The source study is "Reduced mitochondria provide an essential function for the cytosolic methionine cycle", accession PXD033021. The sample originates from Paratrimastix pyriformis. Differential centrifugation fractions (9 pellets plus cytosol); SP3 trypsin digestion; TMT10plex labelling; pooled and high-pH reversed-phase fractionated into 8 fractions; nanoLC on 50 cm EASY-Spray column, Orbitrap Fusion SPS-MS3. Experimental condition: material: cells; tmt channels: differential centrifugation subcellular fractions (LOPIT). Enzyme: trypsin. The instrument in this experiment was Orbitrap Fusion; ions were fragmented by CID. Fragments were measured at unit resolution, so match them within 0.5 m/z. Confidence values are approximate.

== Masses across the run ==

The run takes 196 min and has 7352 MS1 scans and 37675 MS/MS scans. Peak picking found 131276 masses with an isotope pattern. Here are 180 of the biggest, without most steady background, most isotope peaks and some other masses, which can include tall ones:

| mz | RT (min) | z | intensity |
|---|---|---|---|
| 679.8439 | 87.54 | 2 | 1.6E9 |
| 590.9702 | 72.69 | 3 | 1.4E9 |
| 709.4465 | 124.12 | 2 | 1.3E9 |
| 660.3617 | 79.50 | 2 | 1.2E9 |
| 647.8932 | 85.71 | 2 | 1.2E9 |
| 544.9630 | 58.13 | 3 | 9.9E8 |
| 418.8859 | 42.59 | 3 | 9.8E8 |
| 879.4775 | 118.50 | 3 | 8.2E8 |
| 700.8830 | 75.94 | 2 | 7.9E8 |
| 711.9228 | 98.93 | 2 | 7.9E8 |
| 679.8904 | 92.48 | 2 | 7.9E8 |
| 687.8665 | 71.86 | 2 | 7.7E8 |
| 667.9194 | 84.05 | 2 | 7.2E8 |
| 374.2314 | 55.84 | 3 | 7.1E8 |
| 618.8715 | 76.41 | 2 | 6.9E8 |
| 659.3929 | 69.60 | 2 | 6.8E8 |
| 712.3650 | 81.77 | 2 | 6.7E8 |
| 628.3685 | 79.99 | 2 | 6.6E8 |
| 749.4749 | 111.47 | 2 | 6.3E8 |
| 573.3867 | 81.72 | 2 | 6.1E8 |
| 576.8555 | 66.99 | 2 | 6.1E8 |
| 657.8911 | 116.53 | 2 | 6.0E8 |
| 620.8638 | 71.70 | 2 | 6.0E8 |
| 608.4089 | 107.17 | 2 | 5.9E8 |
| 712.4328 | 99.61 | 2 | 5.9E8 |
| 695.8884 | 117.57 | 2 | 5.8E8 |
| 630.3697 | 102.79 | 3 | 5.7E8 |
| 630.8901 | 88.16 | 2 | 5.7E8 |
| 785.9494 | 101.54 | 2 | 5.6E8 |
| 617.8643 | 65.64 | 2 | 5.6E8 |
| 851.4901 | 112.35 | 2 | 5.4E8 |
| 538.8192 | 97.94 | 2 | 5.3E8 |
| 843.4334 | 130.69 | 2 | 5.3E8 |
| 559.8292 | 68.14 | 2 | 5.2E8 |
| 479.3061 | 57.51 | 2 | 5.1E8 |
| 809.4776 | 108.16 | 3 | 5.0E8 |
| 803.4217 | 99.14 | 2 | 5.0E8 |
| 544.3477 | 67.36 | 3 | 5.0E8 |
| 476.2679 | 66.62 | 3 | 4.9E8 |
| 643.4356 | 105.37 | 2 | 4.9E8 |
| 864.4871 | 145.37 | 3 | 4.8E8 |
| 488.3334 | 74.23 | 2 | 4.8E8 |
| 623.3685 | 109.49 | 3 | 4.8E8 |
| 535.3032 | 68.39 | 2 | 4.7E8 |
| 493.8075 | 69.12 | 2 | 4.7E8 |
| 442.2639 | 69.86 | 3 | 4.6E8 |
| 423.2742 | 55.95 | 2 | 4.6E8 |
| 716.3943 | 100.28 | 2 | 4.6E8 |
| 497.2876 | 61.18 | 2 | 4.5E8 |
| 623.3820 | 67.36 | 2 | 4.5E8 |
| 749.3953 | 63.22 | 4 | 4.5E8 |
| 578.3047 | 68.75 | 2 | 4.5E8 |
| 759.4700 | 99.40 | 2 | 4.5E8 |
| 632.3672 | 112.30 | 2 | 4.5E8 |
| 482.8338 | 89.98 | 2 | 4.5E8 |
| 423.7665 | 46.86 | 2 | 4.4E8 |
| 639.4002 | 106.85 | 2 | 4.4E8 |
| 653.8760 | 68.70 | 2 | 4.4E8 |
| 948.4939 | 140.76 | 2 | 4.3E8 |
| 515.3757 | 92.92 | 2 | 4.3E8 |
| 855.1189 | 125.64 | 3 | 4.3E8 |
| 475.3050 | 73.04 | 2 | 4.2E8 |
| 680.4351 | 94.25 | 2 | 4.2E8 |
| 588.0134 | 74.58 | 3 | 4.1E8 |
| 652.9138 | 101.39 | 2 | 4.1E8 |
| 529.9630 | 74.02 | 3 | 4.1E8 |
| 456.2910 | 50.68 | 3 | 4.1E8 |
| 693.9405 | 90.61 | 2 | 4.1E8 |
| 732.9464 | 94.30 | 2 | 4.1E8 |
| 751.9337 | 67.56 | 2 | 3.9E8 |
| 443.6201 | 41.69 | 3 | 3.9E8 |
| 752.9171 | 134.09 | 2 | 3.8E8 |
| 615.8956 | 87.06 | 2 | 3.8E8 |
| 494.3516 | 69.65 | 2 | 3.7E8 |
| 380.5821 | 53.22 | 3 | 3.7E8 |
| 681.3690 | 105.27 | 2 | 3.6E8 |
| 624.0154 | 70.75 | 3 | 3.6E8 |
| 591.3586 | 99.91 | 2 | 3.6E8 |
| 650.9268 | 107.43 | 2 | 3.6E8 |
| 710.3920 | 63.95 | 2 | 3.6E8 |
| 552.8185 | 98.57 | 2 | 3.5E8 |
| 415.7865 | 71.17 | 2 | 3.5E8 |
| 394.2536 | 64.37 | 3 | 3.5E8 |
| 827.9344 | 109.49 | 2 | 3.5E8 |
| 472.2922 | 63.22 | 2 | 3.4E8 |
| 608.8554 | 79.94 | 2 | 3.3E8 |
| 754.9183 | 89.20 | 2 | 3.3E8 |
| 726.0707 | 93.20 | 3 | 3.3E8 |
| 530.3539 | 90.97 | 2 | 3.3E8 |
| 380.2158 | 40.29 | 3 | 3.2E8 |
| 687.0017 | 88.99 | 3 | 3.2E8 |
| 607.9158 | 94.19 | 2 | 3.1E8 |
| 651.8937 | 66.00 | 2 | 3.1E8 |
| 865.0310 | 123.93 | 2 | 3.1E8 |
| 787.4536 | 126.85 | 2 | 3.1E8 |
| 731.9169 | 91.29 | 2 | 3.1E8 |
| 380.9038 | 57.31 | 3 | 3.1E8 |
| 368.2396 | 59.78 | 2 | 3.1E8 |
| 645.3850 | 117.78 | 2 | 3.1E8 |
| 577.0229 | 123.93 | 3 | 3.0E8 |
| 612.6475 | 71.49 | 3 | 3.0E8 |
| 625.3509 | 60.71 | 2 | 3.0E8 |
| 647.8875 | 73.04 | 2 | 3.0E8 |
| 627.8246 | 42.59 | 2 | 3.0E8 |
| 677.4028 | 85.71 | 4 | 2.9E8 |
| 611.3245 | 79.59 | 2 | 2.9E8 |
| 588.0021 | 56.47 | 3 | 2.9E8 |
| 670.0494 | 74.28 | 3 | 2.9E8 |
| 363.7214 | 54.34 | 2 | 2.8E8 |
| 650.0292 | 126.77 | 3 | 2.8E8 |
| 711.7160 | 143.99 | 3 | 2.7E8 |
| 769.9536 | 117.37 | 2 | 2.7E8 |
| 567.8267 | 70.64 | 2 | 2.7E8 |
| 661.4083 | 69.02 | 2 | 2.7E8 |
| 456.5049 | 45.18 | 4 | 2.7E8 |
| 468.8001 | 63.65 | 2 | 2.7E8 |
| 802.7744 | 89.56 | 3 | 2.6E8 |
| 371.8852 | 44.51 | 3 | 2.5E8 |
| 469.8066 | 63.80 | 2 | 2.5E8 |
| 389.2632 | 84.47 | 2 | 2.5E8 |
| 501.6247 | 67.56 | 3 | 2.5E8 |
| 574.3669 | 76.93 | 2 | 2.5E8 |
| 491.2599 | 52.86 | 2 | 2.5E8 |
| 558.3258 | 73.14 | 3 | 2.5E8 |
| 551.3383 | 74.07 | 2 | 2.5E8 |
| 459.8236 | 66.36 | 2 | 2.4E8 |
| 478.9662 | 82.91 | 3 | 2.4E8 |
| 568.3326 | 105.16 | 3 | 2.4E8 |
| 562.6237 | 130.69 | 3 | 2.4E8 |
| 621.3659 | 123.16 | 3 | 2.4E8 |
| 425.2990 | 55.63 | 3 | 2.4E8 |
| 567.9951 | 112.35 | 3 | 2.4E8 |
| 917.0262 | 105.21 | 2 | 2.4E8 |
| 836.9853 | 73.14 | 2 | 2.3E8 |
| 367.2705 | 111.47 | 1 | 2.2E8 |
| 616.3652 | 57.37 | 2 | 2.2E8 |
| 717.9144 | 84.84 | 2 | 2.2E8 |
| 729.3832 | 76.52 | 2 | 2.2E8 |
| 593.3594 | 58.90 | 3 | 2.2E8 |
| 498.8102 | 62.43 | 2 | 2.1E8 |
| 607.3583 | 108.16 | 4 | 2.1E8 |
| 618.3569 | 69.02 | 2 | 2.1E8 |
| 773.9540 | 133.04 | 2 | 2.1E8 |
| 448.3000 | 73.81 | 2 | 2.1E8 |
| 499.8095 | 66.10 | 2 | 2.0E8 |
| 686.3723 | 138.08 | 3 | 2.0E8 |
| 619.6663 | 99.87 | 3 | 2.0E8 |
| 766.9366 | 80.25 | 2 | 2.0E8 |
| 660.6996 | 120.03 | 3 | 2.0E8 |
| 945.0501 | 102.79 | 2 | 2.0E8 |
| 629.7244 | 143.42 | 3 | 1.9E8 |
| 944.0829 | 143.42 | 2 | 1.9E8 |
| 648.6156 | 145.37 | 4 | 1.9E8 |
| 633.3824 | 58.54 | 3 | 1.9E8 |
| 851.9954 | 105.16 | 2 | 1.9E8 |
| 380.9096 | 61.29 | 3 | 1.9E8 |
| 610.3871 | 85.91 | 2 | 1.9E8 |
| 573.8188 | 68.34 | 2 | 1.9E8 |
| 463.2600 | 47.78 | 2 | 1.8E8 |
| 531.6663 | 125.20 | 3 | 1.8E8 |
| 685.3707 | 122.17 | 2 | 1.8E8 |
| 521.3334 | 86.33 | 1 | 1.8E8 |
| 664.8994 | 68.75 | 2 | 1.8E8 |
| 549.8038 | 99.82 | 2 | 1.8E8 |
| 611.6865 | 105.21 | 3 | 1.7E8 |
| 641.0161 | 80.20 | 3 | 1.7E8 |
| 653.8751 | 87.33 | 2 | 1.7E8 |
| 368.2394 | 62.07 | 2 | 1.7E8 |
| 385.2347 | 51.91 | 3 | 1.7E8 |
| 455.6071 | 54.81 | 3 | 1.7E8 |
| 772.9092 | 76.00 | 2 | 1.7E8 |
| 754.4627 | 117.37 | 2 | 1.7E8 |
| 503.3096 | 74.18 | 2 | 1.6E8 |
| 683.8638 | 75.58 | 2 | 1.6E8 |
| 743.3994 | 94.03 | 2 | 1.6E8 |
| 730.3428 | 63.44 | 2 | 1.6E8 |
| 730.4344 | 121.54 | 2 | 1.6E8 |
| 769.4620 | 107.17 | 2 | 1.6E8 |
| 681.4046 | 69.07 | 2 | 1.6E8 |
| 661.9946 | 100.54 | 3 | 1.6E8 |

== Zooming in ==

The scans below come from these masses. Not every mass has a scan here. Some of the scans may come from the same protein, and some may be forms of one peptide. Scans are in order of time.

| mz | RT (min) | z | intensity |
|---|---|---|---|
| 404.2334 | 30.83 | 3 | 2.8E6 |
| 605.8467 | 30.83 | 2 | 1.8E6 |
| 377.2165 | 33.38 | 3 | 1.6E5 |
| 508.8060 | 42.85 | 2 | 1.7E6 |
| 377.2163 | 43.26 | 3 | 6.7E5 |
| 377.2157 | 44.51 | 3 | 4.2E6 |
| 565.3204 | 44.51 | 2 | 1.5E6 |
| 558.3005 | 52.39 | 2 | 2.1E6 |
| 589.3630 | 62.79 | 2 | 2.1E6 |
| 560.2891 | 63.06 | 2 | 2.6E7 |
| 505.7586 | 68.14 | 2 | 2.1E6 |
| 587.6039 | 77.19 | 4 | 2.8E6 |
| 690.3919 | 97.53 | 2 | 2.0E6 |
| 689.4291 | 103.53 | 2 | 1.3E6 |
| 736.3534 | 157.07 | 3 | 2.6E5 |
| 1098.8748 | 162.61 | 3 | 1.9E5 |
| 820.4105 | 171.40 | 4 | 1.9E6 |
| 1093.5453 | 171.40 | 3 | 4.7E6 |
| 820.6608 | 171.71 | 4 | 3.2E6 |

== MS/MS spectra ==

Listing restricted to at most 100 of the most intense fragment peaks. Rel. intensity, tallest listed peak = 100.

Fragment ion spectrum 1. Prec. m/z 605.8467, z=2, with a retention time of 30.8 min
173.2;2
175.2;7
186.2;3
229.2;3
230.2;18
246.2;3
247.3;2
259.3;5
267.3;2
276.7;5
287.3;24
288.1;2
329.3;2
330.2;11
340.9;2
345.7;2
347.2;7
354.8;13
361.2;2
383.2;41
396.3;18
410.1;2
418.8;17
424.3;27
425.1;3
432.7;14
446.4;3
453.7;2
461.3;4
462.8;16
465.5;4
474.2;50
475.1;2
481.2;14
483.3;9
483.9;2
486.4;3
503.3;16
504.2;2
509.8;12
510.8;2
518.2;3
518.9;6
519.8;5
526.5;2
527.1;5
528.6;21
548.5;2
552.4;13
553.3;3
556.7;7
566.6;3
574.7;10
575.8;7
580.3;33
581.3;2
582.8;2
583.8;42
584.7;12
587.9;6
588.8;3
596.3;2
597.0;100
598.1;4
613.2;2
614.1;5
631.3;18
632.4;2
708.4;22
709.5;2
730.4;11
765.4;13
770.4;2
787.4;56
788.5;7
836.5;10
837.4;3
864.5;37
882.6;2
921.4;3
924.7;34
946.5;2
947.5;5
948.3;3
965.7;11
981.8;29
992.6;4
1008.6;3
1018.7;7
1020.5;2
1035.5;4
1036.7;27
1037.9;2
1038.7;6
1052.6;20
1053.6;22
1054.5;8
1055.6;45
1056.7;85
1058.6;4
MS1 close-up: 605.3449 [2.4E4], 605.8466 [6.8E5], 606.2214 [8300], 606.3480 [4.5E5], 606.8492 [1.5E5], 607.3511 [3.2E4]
Interpreted peaks: 597.0 [precursor-H2O++], 787.4 [y8], 383.2 [b6++], 864.5 [b7], 924.7 [y9], 580.3 [b4], 1036.7 [b9], 424.3 [b2], 287.3 [b1], 708.4 [b5], 631.3 [y6], 396.3 [a2], 503.3 [y5], 462.8 [y9++], 432.7 [b7++], 481.2 [b3], 765.4 [b6], 354.8 [b5++], 552.4 [a4], 330.2 [y3-NH3], 965.7 [b8], 730.4 [y7], 483.3 [b8++], 1018.7 [b9-H2O], 175.2 [y1], 788.5 [y8 isotope], 347.2 [y3], 947.5 [b8-H2O], 259.3 [a1], 246.2 [y2], 446.4 [y4], 229.2 [y2-NH3], 1008.6 [a9], 425.1 [b2 isotope], 632.4 [y6 isotope], 770.4 [y8-NH3], 329.3 [y3-H2O], 504.2 [y5 isotope], 709.5 [b5 isotope], 581.3 [b4 isotope]
Top hit: [TMT6plex]-GHGVQGVTAR
Confidence in the match: 99%
From: 60S ribosomal protein L3 (PAPYR_9099, A0ABQ8UBZ4)

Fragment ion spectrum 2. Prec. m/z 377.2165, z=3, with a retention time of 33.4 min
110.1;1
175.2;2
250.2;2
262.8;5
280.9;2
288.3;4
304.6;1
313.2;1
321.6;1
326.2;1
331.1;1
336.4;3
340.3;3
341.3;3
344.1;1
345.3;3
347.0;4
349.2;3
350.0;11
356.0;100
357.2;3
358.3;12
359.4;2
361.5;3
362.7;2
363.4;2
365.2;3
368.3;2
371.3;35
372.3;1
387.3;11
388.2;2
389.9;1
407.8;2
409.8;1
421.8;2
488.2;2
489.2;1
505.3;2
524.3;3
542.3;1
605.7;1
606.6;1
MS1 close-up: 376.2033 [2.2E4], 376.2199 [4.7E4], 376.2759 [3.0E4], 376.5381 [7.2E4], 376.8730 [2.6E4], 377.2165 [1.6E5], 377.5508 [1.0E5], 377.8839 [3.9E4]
Interpreted peaks: 371.3 [precursor-H2O+++], 358.3 [b2], 387.3 [y3], 262.8 [y4++], 288.3 [y2], 340.3 [b2-H2O], 524.3 [y4], 175.2 [y1], 359.4 [b2 isotope], 388.2 [y3 isotope]
Top hit: [TMT6plex]-AGM[Oxidation]THVIR
Confidence in the match: 99%
From: 60S ribosomal protein L3 (PAPYR_9099, A0ABQ8UBZ4)

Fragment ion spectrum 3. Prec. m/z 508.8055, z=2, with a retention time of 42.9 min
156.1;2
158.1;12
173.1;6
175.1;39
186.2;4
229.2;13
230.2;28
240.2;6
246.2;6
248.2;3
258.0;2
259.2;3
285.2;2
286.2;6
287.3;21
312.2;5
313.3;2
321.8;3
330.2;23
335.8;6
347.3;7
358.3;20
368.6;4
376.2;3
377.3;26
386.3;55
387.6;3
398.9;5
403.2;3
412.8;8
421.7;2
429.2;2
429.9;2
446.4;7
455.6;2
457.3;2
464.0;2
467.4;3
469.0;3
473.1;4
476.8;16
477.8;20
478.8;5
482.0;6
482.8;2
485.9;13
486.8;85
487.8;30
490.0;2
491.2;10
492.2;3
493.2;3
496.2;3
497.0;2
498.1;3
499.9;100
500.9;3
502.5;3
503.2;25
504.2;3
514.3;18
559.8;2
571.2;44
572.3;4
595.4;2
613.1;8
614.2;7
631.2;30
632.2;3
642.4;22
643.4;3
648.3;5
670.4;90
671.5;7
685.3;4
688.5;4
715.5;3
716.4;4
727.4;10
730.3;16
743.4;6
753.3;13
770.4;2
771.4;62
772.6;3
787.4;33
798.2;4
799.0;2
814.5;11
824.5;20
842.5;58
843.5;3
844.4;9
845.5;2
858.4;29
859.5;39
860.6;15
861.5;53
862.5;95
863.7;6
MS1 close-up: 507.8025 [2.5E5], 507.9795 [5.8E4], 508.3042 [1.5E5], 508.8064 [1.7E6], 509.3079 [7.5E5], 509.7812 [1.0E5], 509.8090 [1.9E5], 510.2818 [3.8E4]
Relative to scan 1, this peptide measures about 194.08 Da lighter. Shared peaks include scan 1's b1, y1, y2, y3, y5, y6 and y7. Shifted by that mass: scan 1's b4 to 386.3 (b2 here), b5 to 514.3 (b3 here), b6 to 571.2 (b4 here), b7 to 670.4 (b5 here), b8 to 771.4 (b6 here).
Interpreted peaks: 499.9 [precursor-H2O++], 670.4 [b5], 771.4 [b6], 842.5 [b7], 386.3 [b2], 571.2 [b4], 175.1 [y1], 631.2 [y6], 503.2 [y5], 330.2 [y3-NH3], 642.4 [a5], 287.3 [b1], 358.3 [a2], 824.5 [b7-H2O], 514.3 [b3], 730.3 [y7], 753.3 [b6-H2O], 158.1 [y1-NH3], 814.5 [a7], 347.3 [y3], 671.5 [b5 isotope], 246.2 [y2], 572.3 [b4 isotope], 843.5 [b7 isotope], 496.2 [b3-H2O], 259.2 [a1], 632.2 [y6 isotope], 504.2 [y5 isotope]
Top hit: [TMT6plex]-GVQGVTAR
Confidence in the match: 99%
From: 60S ribosomal protein L3 (PAPYR_9099, A0ABQ8UBZ4)

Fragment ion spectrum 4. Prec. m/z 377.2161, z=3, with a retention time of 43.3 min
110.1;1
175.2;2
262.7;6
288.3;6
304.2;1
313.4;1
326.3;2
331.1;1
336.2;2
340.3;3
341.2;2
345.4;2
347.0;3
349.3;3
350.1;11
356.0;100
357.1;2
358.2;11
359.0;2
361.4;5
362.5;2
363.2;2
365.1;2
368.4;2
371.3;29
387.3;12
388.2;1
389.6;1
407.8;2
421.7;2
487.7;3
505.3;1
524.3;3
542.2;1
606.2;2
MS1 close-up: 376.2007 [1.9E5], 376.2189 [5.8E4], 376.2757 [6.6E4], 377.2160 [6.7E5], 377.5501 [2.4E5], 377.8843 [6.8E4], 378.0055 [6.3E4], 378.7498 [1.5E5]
Same precursor as scan 2, but 10 min later. The peaks in common include scan 2's b2, y2, y3, y4 and y4++.
Interpreted peaks: 371.3 [precursor-H2O+++], 387.3 [y3], 358.2 [b2], 262.7 [y4++], 288.3 [y2], 340.3 [b2-H2O], 524.3 [y4], 363.2 [b5-H2O++], 421.7 [b6++], 359.0 [b2 isotope], 388.2 [y3 isotope]
Top hit: [TMT6plex]-AGM[Oxidation]THVIR
Confidence in the match: 99%
From: 60S ribosomal protein L3 (PAPYR_9099, A0ABQ8UBZ4)

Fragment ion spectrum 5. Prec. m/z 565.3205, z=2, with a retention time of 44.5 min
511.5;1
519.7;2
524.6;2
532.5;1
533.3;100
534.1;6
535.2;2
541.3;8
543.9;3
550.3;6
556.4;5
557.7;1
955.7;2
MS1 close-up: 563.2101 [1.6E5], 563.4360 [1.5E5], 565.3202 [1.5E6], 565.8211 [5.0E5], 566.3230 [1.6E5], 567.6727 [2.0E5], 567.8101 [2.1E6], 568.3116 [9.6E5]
Interpreted peaks: 556.4 [precursor-H2O++], 524.6 [y4]
Top hit: [TMT6plex]-AGM[Oxidation]THVIR
Confidence in the match: 90%
From: 60S ribosomal protein L3 (PAPYR_9099, A0ABQ8UBZ4)

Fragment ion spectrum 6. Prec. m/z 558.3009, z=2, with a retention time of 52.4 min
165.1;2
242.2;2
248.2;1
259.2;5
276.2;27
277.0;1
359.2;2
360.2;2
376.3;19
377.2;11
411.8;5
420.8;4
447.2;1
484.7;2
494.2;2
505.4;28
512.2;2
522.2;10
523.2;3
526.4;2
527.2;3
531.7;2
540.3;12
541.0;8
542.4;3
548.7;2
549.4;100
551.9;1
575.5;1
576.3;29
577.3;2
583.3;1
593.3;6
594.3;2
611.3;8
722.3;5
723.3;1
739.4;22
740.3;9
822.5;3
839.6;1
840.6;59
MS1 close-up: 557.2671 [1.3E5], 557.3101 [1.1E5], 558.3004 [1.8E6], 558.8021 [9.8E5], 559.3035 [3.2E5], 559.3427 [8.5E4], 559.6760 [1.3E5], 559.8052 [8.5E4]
Interpreted peaks: 549.4 [precursor-H2O++], 840.6 [y5], 576.3 [y3], 505.4 [y2], 276.2 [b2], 739.4 [y4], 376.3 [y1], 540.3 [b4], 377.2 [b3], 522.2 [b4-H2O], 611.3 [b5], 593.3 [b5-H2O], 259.2 [b2-NH3], 722.3 [b6-H2O], 411.8 [y5-H2O++], 420.8 [y5++], 822.5 [y5-H2O], 577.3 [y3 isotope]
Top hit: FQTYAEK[TMT6plex]
Confidence in the match: 99%
From: 60S ribosomal protein L3 (PAPYR_9099, A0ABQ8UBZ4)

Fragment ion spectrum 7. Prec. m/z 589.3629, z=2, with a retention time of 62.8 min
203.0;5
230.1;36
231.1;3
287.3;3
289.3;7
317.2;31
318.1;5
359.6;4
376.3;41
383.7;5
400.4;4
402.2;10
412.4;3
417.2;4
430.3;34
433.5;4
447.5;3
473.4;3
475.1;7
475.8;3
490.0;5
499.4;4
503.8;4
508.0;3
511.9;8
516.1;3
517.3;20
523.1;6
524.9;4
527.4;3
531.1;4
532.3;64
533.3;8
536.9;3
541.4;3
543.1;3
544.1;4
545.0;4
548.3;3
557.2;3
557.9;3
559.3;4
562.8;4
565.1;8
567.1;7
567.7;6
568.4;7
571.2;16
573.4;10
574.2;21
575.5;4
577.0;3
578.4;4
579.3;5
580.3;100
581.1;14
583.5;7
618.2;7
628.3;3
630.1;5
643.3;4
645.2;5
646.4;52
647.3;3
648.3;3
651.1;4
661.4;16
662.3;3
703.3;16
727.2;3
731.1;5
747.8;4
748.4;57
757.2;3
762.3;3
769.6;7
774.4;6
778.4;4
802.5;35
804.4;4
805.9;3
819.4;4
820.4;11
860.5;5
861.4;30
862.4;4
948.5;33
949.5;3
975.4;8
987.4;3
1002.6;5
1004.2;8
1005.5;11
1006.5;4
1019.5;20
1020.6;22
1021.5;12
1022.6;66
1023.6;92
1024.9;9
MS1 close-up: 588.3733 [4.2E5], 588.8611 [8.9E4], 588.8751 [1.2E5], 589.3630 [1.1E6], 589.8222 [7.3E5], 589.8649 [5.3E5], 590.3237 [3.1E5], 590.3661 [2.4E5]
Interpreted peaks: 580.3 [precursor-H2O++], 532.3 [y3], 748.4 [y5], 646.4 [b4], 376.3 [y1], 802.5 [b6], 430.3 [b2], 317.2 [b1], 861.4 [y6], 517.3 [b3], 703.3 [b5], 661.4 [y4], 402.2 [a2], 533.3 [y3 isotope], 289.3 [a1], 862.4 [y6 isotope], 628.3 [b4-H2O], 662.3 [y4 isotope], 647.3 [b4 isotope]
Top hit: [TMT6plex]-SLSEGVK[TMT6plex]
Confidence in the match: 99%
From: 60S ribosomal protein L3 (PAPYR_9099, A0ABQ8UBZ4)

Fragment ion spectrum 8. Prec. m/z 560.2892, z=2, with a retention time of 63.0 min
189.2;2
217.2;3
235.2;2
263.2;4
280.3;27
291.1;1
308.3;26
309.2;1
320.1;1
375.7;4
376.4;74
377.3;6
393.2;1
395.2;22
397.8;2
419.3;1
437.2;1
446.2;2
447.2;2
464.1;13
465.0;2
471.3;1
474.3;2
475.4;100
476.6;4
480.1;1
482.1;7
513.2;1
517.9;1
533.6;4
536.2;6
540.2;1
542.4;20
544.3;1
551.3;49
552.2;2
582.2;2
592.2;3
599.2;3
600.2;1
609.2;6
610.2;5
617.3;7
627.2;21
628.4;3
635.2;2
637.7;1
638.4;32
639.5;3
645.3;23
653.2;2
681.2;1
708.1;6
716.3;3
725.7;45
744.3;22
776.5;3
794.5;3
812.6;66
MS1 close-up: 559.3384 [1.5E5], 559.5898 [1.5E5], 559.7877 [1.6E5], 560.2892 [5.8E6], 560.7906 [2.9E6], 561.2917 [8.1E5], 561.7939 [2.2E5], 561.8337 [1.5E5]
Interpreted peaks: 475.4 [y2], 376.4 [y1], 812.6 [y5], 551.3 [precursor-H2O++], 725.7 [y4], 638.4 [y3], 280.3 [a2], 308.3 [b2], 645.3 [b5], 395.2 [b3], 744.3 [b6], 627.2 [b5-H2O], 464.1 [b4-H2O], 482.1 [b4], 617.3 [a5], 794.5 [y5-H2O], 639.5 [y3 isotope], 628.4 [b5-H2O isotope], 465.0 [b4-H2O isotope]
Top hit: C[Carbamidomethyl]FSSYVK[TMT6plex]
Confidence in the match: 99%
From: 60S ribosomal protein L3 (PAPYR_9099, A0ABQ8UBZ4)

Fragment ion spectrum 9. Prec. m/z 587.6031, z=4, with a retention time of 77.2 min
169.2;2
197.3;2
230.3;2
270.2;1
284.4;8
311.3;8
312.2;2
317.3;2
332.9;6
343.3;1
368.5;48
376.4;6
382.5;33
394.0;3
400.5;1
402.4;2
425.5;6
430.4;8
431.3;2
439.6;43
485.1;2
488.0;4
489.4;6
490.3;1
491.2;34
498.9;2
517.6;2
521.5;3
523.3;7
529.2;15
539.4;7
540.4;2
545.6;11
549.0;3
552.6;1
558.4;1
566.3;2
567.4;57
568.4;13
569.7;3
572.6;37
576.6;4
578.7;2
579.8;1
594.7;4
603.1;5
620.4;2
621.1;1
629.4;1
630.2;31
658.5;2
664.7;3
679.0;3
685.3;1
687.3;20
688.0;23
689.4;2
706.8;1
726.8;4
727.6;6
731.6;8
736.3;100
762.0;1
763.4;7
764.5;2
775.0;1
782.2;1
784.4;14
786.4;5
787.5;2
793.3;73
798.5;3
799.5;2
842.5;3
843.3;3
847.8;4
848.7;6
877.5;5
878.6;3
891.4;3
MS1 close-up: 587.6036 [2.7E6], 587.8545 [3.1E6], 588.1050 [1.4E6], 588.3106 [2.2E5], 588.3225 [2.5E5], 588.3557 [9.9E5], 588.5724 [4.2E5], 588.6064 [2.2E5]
Interpreted peaks: 736.3 [y9++], 793.3 [y10++], 567.4 [b3], 439.6 [b6++], 572.6 [y6++], 491.2 [y9+++], 382.5 [b5++], 630.2 [y7++], 687.3 [y8++], 529.2 [y10+++], 784.4 [y10-NH3++ or y10-H2O++], 568.4 [b3 isotope], 545.6 [b8++], 430.4 [b2], 539.4 [a3], 763.4 [b5], 489.4 [y2], 376.4 [y1], 877.5 [b6], 786.4 [y5], 488.0 [b7++], 878.6 [b6 isotope], 764.5 [b5 isotope], 787.5 [y5 isotope], 431.3 [b2 isotope], 490.3 [y2 isotope]
Top hit: [TMT6plex]-SLHPVNPN[Deamidated]DK[TMT6plex]PTVIK[TMT6plex]
Confidence in the match: 90%
From: 60S ribosomal protein L3 (PAPYR_9099, A0ABQ8UBZ4)

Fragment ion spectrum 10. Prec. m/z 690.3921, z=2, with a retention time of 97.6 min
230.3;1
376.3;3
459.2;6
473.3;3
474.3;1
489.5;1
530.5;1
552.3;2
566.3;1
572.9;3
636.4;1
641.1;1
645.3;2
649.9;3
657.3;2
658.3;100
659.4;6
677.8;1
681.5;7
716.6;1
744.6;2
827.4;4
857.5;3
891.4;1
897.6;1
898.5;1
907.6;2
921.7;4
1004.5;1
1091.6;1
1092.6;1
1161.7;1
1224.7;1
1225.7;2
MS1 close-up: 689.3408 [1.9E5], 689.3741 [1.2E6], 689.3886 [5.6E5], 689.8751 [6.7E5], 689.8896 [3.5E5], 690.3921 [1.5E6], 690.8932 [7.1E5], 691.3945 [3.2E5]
Interpreted peaks: 681.5 [precursor-H2O++], 459.2 [b2], 921.7 [y5], 376.3 [y1]
Top hit: [TMT6plex]-NDWVM[Oxidation]LK[TMT6plex]
Confidence in the match: 90%
From: 60S ribosomal protein L3 (PAPYR_9099, A0ABQ8UBZ4)

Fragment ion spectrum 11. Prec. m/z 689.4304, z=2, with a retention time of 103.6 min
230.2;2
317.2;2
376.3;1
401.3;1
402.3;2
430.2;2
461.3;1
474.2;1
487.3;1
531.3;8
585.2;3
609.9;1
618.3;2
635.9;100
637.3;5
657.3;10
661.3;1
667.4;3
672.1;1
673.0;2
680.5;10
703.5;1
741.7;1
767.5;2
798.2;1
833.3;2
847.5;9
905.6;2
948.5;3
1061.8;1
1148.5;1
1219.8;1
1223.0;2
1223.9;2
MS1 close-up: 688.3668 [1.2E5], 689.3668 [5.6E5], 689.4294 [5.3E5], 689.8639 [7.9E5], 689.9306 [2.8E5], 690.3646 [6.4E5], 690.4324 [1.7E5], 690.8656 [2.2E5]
Interpreted peaks: 680.5 [precursor-H2O++], 847.5 [y6], 531.3 [b3], 637.3 [y4], 948.5 [y7], 430.2 [b2], 317.2 [b1]
Top hit: [TMT6plex]-SITPLGGFK[TMT6plex]
Confidence in the match: 99%
From: 60S ribosomal protein L3 (PAPYR_9099, A0ABQ8UBZ4)

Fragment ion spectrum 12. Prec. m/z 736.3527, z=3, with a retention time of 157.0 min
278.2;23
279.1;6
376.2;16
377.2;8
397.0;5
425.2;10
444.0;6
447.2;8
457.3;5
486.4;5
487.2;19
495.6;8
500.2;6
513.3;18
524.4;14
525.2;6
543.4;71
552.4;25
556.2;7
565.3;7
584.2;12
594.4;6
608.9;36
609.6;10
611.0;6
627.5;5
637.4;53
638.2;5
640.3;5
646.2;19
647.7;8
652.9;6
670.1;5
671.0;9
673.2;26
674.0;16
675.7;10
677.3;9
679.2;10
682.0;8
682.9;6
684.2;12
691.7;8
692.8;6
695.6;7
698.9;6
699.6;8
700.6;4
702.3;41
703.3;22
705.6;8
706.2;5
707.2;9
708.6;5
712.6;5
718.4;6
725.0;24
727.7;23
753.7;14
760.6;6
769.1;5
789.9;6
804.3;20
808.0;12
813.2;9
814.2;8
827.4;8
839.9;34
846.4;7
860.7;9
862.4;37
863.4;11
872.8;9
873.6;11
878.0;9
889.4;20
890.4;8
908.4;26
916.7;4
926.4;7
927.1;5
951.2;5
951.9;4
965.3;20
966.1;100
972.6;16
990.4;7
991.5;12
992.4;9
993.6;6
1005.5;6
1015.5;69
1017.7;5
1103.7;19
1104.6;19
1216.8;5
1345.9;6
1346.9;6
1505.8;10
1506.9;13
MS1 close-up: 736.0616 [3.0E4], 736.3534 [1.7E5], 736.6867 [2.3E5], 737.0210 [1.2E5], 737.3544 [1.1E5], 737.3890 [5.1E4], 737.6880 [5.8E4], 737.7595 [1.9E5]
Interpreted peaks: 543.4 [b8-H2O++], 1015.5 [b16++], 702.3 [y6], 862.4 [y7], 608.9 [b9++], 673.2 [b10++], 552.4 [b8++], 278.2 [y2], 703.3 [y6 isotope], 889.4 [b6], 1104.6 [y9], 1103.7 [b8], 972.6 [b7-H2O], 753.7 [b11++], 991.5 [y8], 863.4 [y7 isotope], 1505.8 [b11], 992.4 [y8 isotope], 890.4 [b6 isotope], 990.4 [b7], 1345.9 [b10], 1346.9 [b10 isotope], 1216.8 [b9]
Top hit: [TMT6plex]-EAC[Carbamidomethyl]EAVTILEC[Carbamidomethyl]PPMVVC[Carbamidomethyl]
Confidence in the match: 90%
From: 60S ribosomal protein L3 (PAPYR_9099, A0ABQ8UBZ4)

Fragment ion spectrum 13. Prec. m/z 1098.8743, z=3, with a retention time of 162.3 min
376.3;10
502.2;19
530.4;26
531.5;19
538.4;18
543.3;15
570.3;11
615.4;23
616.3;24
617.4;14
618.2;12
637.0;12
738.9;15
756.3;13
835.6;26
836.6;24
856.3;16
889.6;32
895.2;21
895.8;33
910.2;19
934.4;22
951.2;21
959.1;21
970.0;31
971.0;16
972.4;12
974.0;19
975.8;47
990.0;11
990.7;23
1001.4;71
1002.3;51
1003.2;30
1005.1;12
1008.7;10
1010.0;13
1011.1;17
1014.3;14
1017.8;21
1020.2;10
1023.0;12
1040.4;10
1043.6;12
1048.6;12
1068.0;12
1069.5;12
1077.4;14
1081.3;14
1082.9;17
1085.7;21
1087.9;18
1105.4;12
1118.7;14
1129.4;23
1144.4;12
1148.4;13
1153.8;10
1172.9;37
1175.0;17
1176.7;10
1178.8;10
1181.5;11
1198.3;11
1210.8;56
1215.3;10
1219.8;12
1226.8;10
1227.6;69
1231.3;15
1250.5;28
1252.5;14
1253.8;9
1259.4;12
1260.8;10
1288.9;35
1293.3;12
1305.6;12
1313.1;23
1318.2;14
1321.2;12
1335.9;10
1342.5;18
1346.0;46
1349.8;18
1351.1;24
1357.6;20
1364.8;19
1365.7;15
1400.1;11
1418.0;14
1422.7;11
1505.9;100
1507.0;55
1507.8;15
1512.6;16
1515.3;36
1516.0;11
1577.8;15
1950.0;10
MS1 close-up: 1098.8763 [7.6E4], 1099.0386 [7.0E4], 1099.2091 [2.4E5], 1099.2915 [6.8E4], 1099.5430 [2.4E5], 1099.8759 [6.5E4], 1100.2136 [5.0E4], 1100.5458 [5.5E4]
Against scan 12, the neutral mass is about 1087.56 Da heavier. Shared peaks include scan 12's b6, b7, b10 and b11. Shifted by that mass: that scan's y7 to 1950.0 (y17 here).
Interpreted peaks: 1505.9 [b11], 1507.0 [b11 isotope], 975.8 [y17++], 1346.0 [b10], 1288.9 [y23++], 895.8 [y16++], 889.6 [b6], 835.6 [y7], 990.7 [b7], 1085.7 [b8-H2O], 1349.8 [y12], 1512.6 [b25++], 1014.3 [b16-H2O++], 1259.4 [b21++], 1181.5 [b19++], 1040.4 [y18++], 1950.0 [y17]
Top hit: [TMT6plex]-EAC[Carbamidomethyl]EAVTILEC[Carbamidomethyl]PPM[Oxidation]VVC[Carbamidomethyl]GVVGYIETPR
Confidence in the match: 90%
From: 60S ribosomal protein L3 (PAPYR_9099, A0ABQ8UBZ4)

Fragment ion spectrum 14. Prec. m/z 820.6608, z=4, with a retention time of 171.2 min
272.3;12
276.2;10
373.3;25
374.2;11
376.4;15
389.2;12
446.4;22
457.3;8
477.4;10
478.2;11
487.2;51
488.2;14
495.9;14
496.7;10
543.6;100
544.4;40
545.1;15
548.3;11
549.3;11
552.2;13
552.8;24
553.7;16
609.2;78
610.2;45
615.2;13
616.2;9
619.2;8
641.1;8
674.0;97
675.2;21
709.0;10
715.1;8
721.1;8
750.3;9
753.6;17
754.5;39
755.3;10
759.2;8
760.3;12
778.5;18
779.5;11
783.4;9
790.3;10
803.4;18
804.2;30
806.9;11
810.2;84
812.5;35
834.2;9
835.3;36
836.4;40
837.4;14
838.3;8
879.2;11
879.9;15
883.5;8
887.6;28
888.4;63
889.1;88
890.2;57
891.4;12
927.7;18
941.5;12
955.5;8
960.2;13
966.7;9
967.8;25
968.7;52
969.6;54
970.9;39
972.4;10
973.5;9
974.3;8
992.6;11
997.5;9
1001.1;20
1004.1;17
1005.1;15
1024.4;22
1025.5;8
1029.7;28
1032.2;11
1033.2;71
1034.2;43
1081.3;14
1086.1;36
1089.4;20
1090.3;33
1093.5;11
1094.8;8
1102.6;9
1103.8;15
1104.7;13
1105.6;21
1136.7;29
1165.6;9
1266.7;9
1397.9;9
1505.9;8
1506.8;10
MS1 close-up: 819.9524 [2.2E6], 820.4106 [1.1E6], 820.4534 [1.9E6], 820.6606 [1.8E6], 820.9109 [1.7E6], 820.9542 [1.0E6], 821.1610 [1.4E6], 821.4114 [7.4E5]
Interpreted peaks: 889.1 [b6], 1033.2 [y9], 890.2 [b6 isotope], 1034.2 [y9 isotope], 835.3 [y7], 1090.3 [y10], 887.6 [y16++], 615.2 [y5], 1032.2 [y18++], 790.3 [y14++ or b5], 1094.8 [b17++]
Top hit: [TMT6plex]-EAC[Carbamidomethyl]EAVTILEC[Carbamidomethyl]PPMVVC[Carbamidomethyl]GVVGYIETPR isolated at M+1
Confidence in the match: 99%
From: 60S ribosomal protein L3 (PAPYR_9099, A0ABQ8UBZ4)

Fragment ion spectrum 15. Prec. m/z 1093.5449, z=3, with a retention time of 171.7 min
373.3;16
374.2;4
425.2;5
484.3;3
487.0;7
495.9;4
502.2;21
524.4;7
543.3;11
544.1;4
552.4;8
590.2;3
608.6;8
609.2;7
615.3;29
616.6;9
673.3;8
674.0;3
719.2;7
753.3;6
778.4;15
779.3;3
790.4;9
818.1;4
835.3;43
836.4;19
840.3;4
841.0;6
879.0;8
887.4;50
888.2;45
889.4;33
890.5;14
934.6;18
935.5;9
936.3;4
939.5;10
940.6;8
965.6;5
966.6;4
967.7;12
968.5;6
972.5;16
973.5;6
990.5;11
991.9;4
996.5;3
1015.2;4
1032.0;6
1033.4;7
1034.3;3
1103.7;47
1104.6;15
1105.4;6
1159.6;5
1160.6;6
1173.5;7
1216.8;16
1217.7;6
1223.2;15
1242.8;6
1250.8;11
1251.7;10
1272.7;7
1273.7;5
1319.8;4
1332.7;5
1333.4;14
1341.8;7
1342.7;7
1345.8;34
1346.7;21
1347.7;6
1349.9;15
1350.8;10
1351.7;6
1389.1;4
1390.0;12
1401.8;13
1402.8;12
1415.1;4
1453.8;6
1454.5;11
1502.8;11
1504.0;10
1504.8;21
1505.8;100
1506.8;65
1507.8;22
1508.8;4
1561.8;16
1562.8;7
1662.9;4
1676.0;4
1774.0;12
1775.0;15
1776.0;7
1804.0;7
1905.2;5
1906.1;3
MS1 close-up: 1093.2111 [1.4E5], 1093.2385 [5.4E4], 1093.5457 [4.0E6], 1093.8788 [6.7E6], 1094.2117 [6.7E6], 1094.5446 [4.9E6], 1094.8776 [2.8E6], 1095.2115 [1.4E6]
Compared with scan 13, the neutral mass is about 15.99 Da lighter. Shared peaks include scan 13's b7, b10, b11, y7 and y12. Moved by the same mass, divided by the ion's charge: that scan's y16++ to 887.4, y17++ to 967.7, y18++ to 1032.0.
Interpreted peaks: 1505.8 [b11], 1506.8 [b11 isotope], 887.4 [y16++], 1103.7 [b8], 835.3 [y7], 1345.8 [b10], 615.3 [y5], 502.2 [y4], 1346.7 [b10 isotope], 836.4 [y7 isotope], 934.6 [y8], 373.3 [y3], 1561.8 [y14-H2O], 1216.8 [b9], 972.5 [b7-H2O], 1349.9 [y12], 778.4 [y6], 1104.6 [b8 isotope], 1775.0 [y16 isotope], 967.7 [y17++], 1774.0 [y16], 990.5 [b7], 1250.8 [y11], 1350.8 [y12 isotope], 1251.7 [y11 isotope], 790.4 [b5 or y14++], 935.5 [y8 isotope], 552.4 [b8++], 1562.8 [y14-H2O isotope], 719.2 [b4], 973.5 [b7-H2O isotope], 1032.0 [y18++], 1453.8 [b24++], 1217.7 [b9 isotope], 965.6 [b15++], 1015.2 [b16++], 374.2 [y3 isotope], 779.3 [y6 isotope], 590.2 [b3], 484.3 [y4-H2O]
Top hit: [TMT6plex]-EAC[Carbamidomethyl]EAVTILEC[Carbamidomethyl]PPMVVC[Carbamidomethyl]GVVGYIETPR
Confidence in the match: 99%
From: 60S ribosomal protein L3 (PAPYR_9099, A0ABQ8UBZ4)

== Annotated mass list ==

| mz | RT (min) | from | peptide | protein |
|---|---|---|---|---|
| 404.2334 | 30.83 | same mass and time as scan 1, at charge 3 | [TMT6plex]-GHGVQGVTAR | 60S ribosomal protein L3 (A0ABQ8UBZ4) |
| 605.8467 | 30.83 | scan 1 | [TMT6plex]-GHGVQGVTAR | 60S ribosomal protein L3 (A0ABQ8UBZ4) |
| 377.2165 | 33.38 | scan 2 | [TMT6plex]-AGM[Oxidation]THVIR | 60S ribosomal protein L3 (A0ABQ8UBZ4) |
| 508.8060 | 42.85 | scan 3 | [TMT6plex]-GVQGVTAR | 60S ribosomal protein L3 (A0ABQ8UBZ4) |
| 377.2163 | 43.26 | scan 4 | [TMT6plex]-AGM[Oxidation]THVIR | 60S ribosomal protein L3 (A0ABQ8UBZ4) |
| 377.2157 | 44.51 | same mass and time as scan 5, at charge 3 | [TMT6plex]-AGM[Oxidation]THVIR | 60S ribosomal protein L3 (A0ABQ8UBZ4) |
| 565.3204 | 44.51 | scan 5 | [TMT6plex]-AGM[Oxidation]THVIR | 60S ribosomal protein L3 (A0ABQ8UBZ4) |
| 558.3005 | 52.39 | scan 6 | FQTYAEK[TMT6plex] | 60S ribosomal protein L3 (A0ABQ8UBZ4) |
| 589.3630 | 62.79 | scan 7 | [TMT6plex]-SLSEGVK[TMT6plex] | 60S ribosomal protein L3 (A0ABQ8UBZ4) |
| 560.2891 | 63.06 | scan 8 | C[Carbamidomethyl]FSSYVK[TMT6plex] | 60S ribosomal protein L3 (A0ABQ8UBZ4) |
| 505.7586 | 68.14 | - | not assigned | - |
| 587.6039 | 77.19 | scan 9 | [TMT6plex]-SLHPVNPN[Deamidated]DK[TMT6plex]PTVIK[TMT6plex] | 60S ribosomal protein L3 (A0ABQ8UBZ4) |
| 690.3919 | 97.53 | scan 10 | [TMT6plex]-NDWVM[Oxidation]LK[TMT6plex] | 60S ribosomal protein L3 (A0ABQ8UBZ4) |
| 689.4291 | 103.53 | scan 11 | [TMT6plex]-SITPLGGFK[TMT6plex] | 60S ribosomal protein L3 (A0ABQ8UBZ4) |
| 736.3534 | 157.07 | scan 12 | [TMT6plex]-EAC[Carbamidomethyl]EAVTILEC[Carbamidomethyl]PPMVVC[Carbamidomethyl] | 60S ribosomal protein L3 (A0ABQ8UBZ4) |
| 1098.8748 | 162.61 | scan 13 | [TMT6plex]-EAC[Carbamidomethyl]EAVTILEC[Carbamidomethyl]PPM[Oxidation]VVC[Carbamidomethyl]GVVGYIETPR | 60S ribosomal protein L3 (A0ABQ8UBZ4) |
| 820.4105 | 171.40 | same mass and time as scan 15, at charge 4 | [TMT6plex]-EAC[Carbamidomethyl]EAVTILEC[Carbamidomethyl]PPMVVC[Carbamidomethyl]GVVGYIETPR | 60S ribosomal protein L3 (A0ABQ8UBZ4) |
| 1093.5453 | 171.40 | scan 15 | [TMT6plex]-EAC[Carbamidomethyl]EAVTILEC[Carbamidomethyl]PPMVVC[Carbamidomethyl]GVVGYIETPR | 60S ribosomal protein L3 (A0ABQ8UBZ4) |
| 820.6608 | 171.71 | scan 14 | [TMT6plex]-EAC[Carbamidomethyl]EAVTILEC[Carbamidomethyl]PPMVVC[Carbamidomethyl]GVVGYIETPR isolated at M+1 | 60S ribosomal protein L3 (A0ABQ8UBZ4) |

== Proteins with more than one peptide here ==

- Scans 1, 2, 3, 4, 5, 6, 7, 8, 9, 10, 11, 12, 13, 14 and 15: 11 peptides of 60S ribosomal protein L3 (PAPYR_9099, A0ABQ8UBZ4). These scans cover residues 51-58, 69-95, 107-113, 127-133, 218-227, 300-308, 315-321, 337-351 and 364-370 of its 390 residues.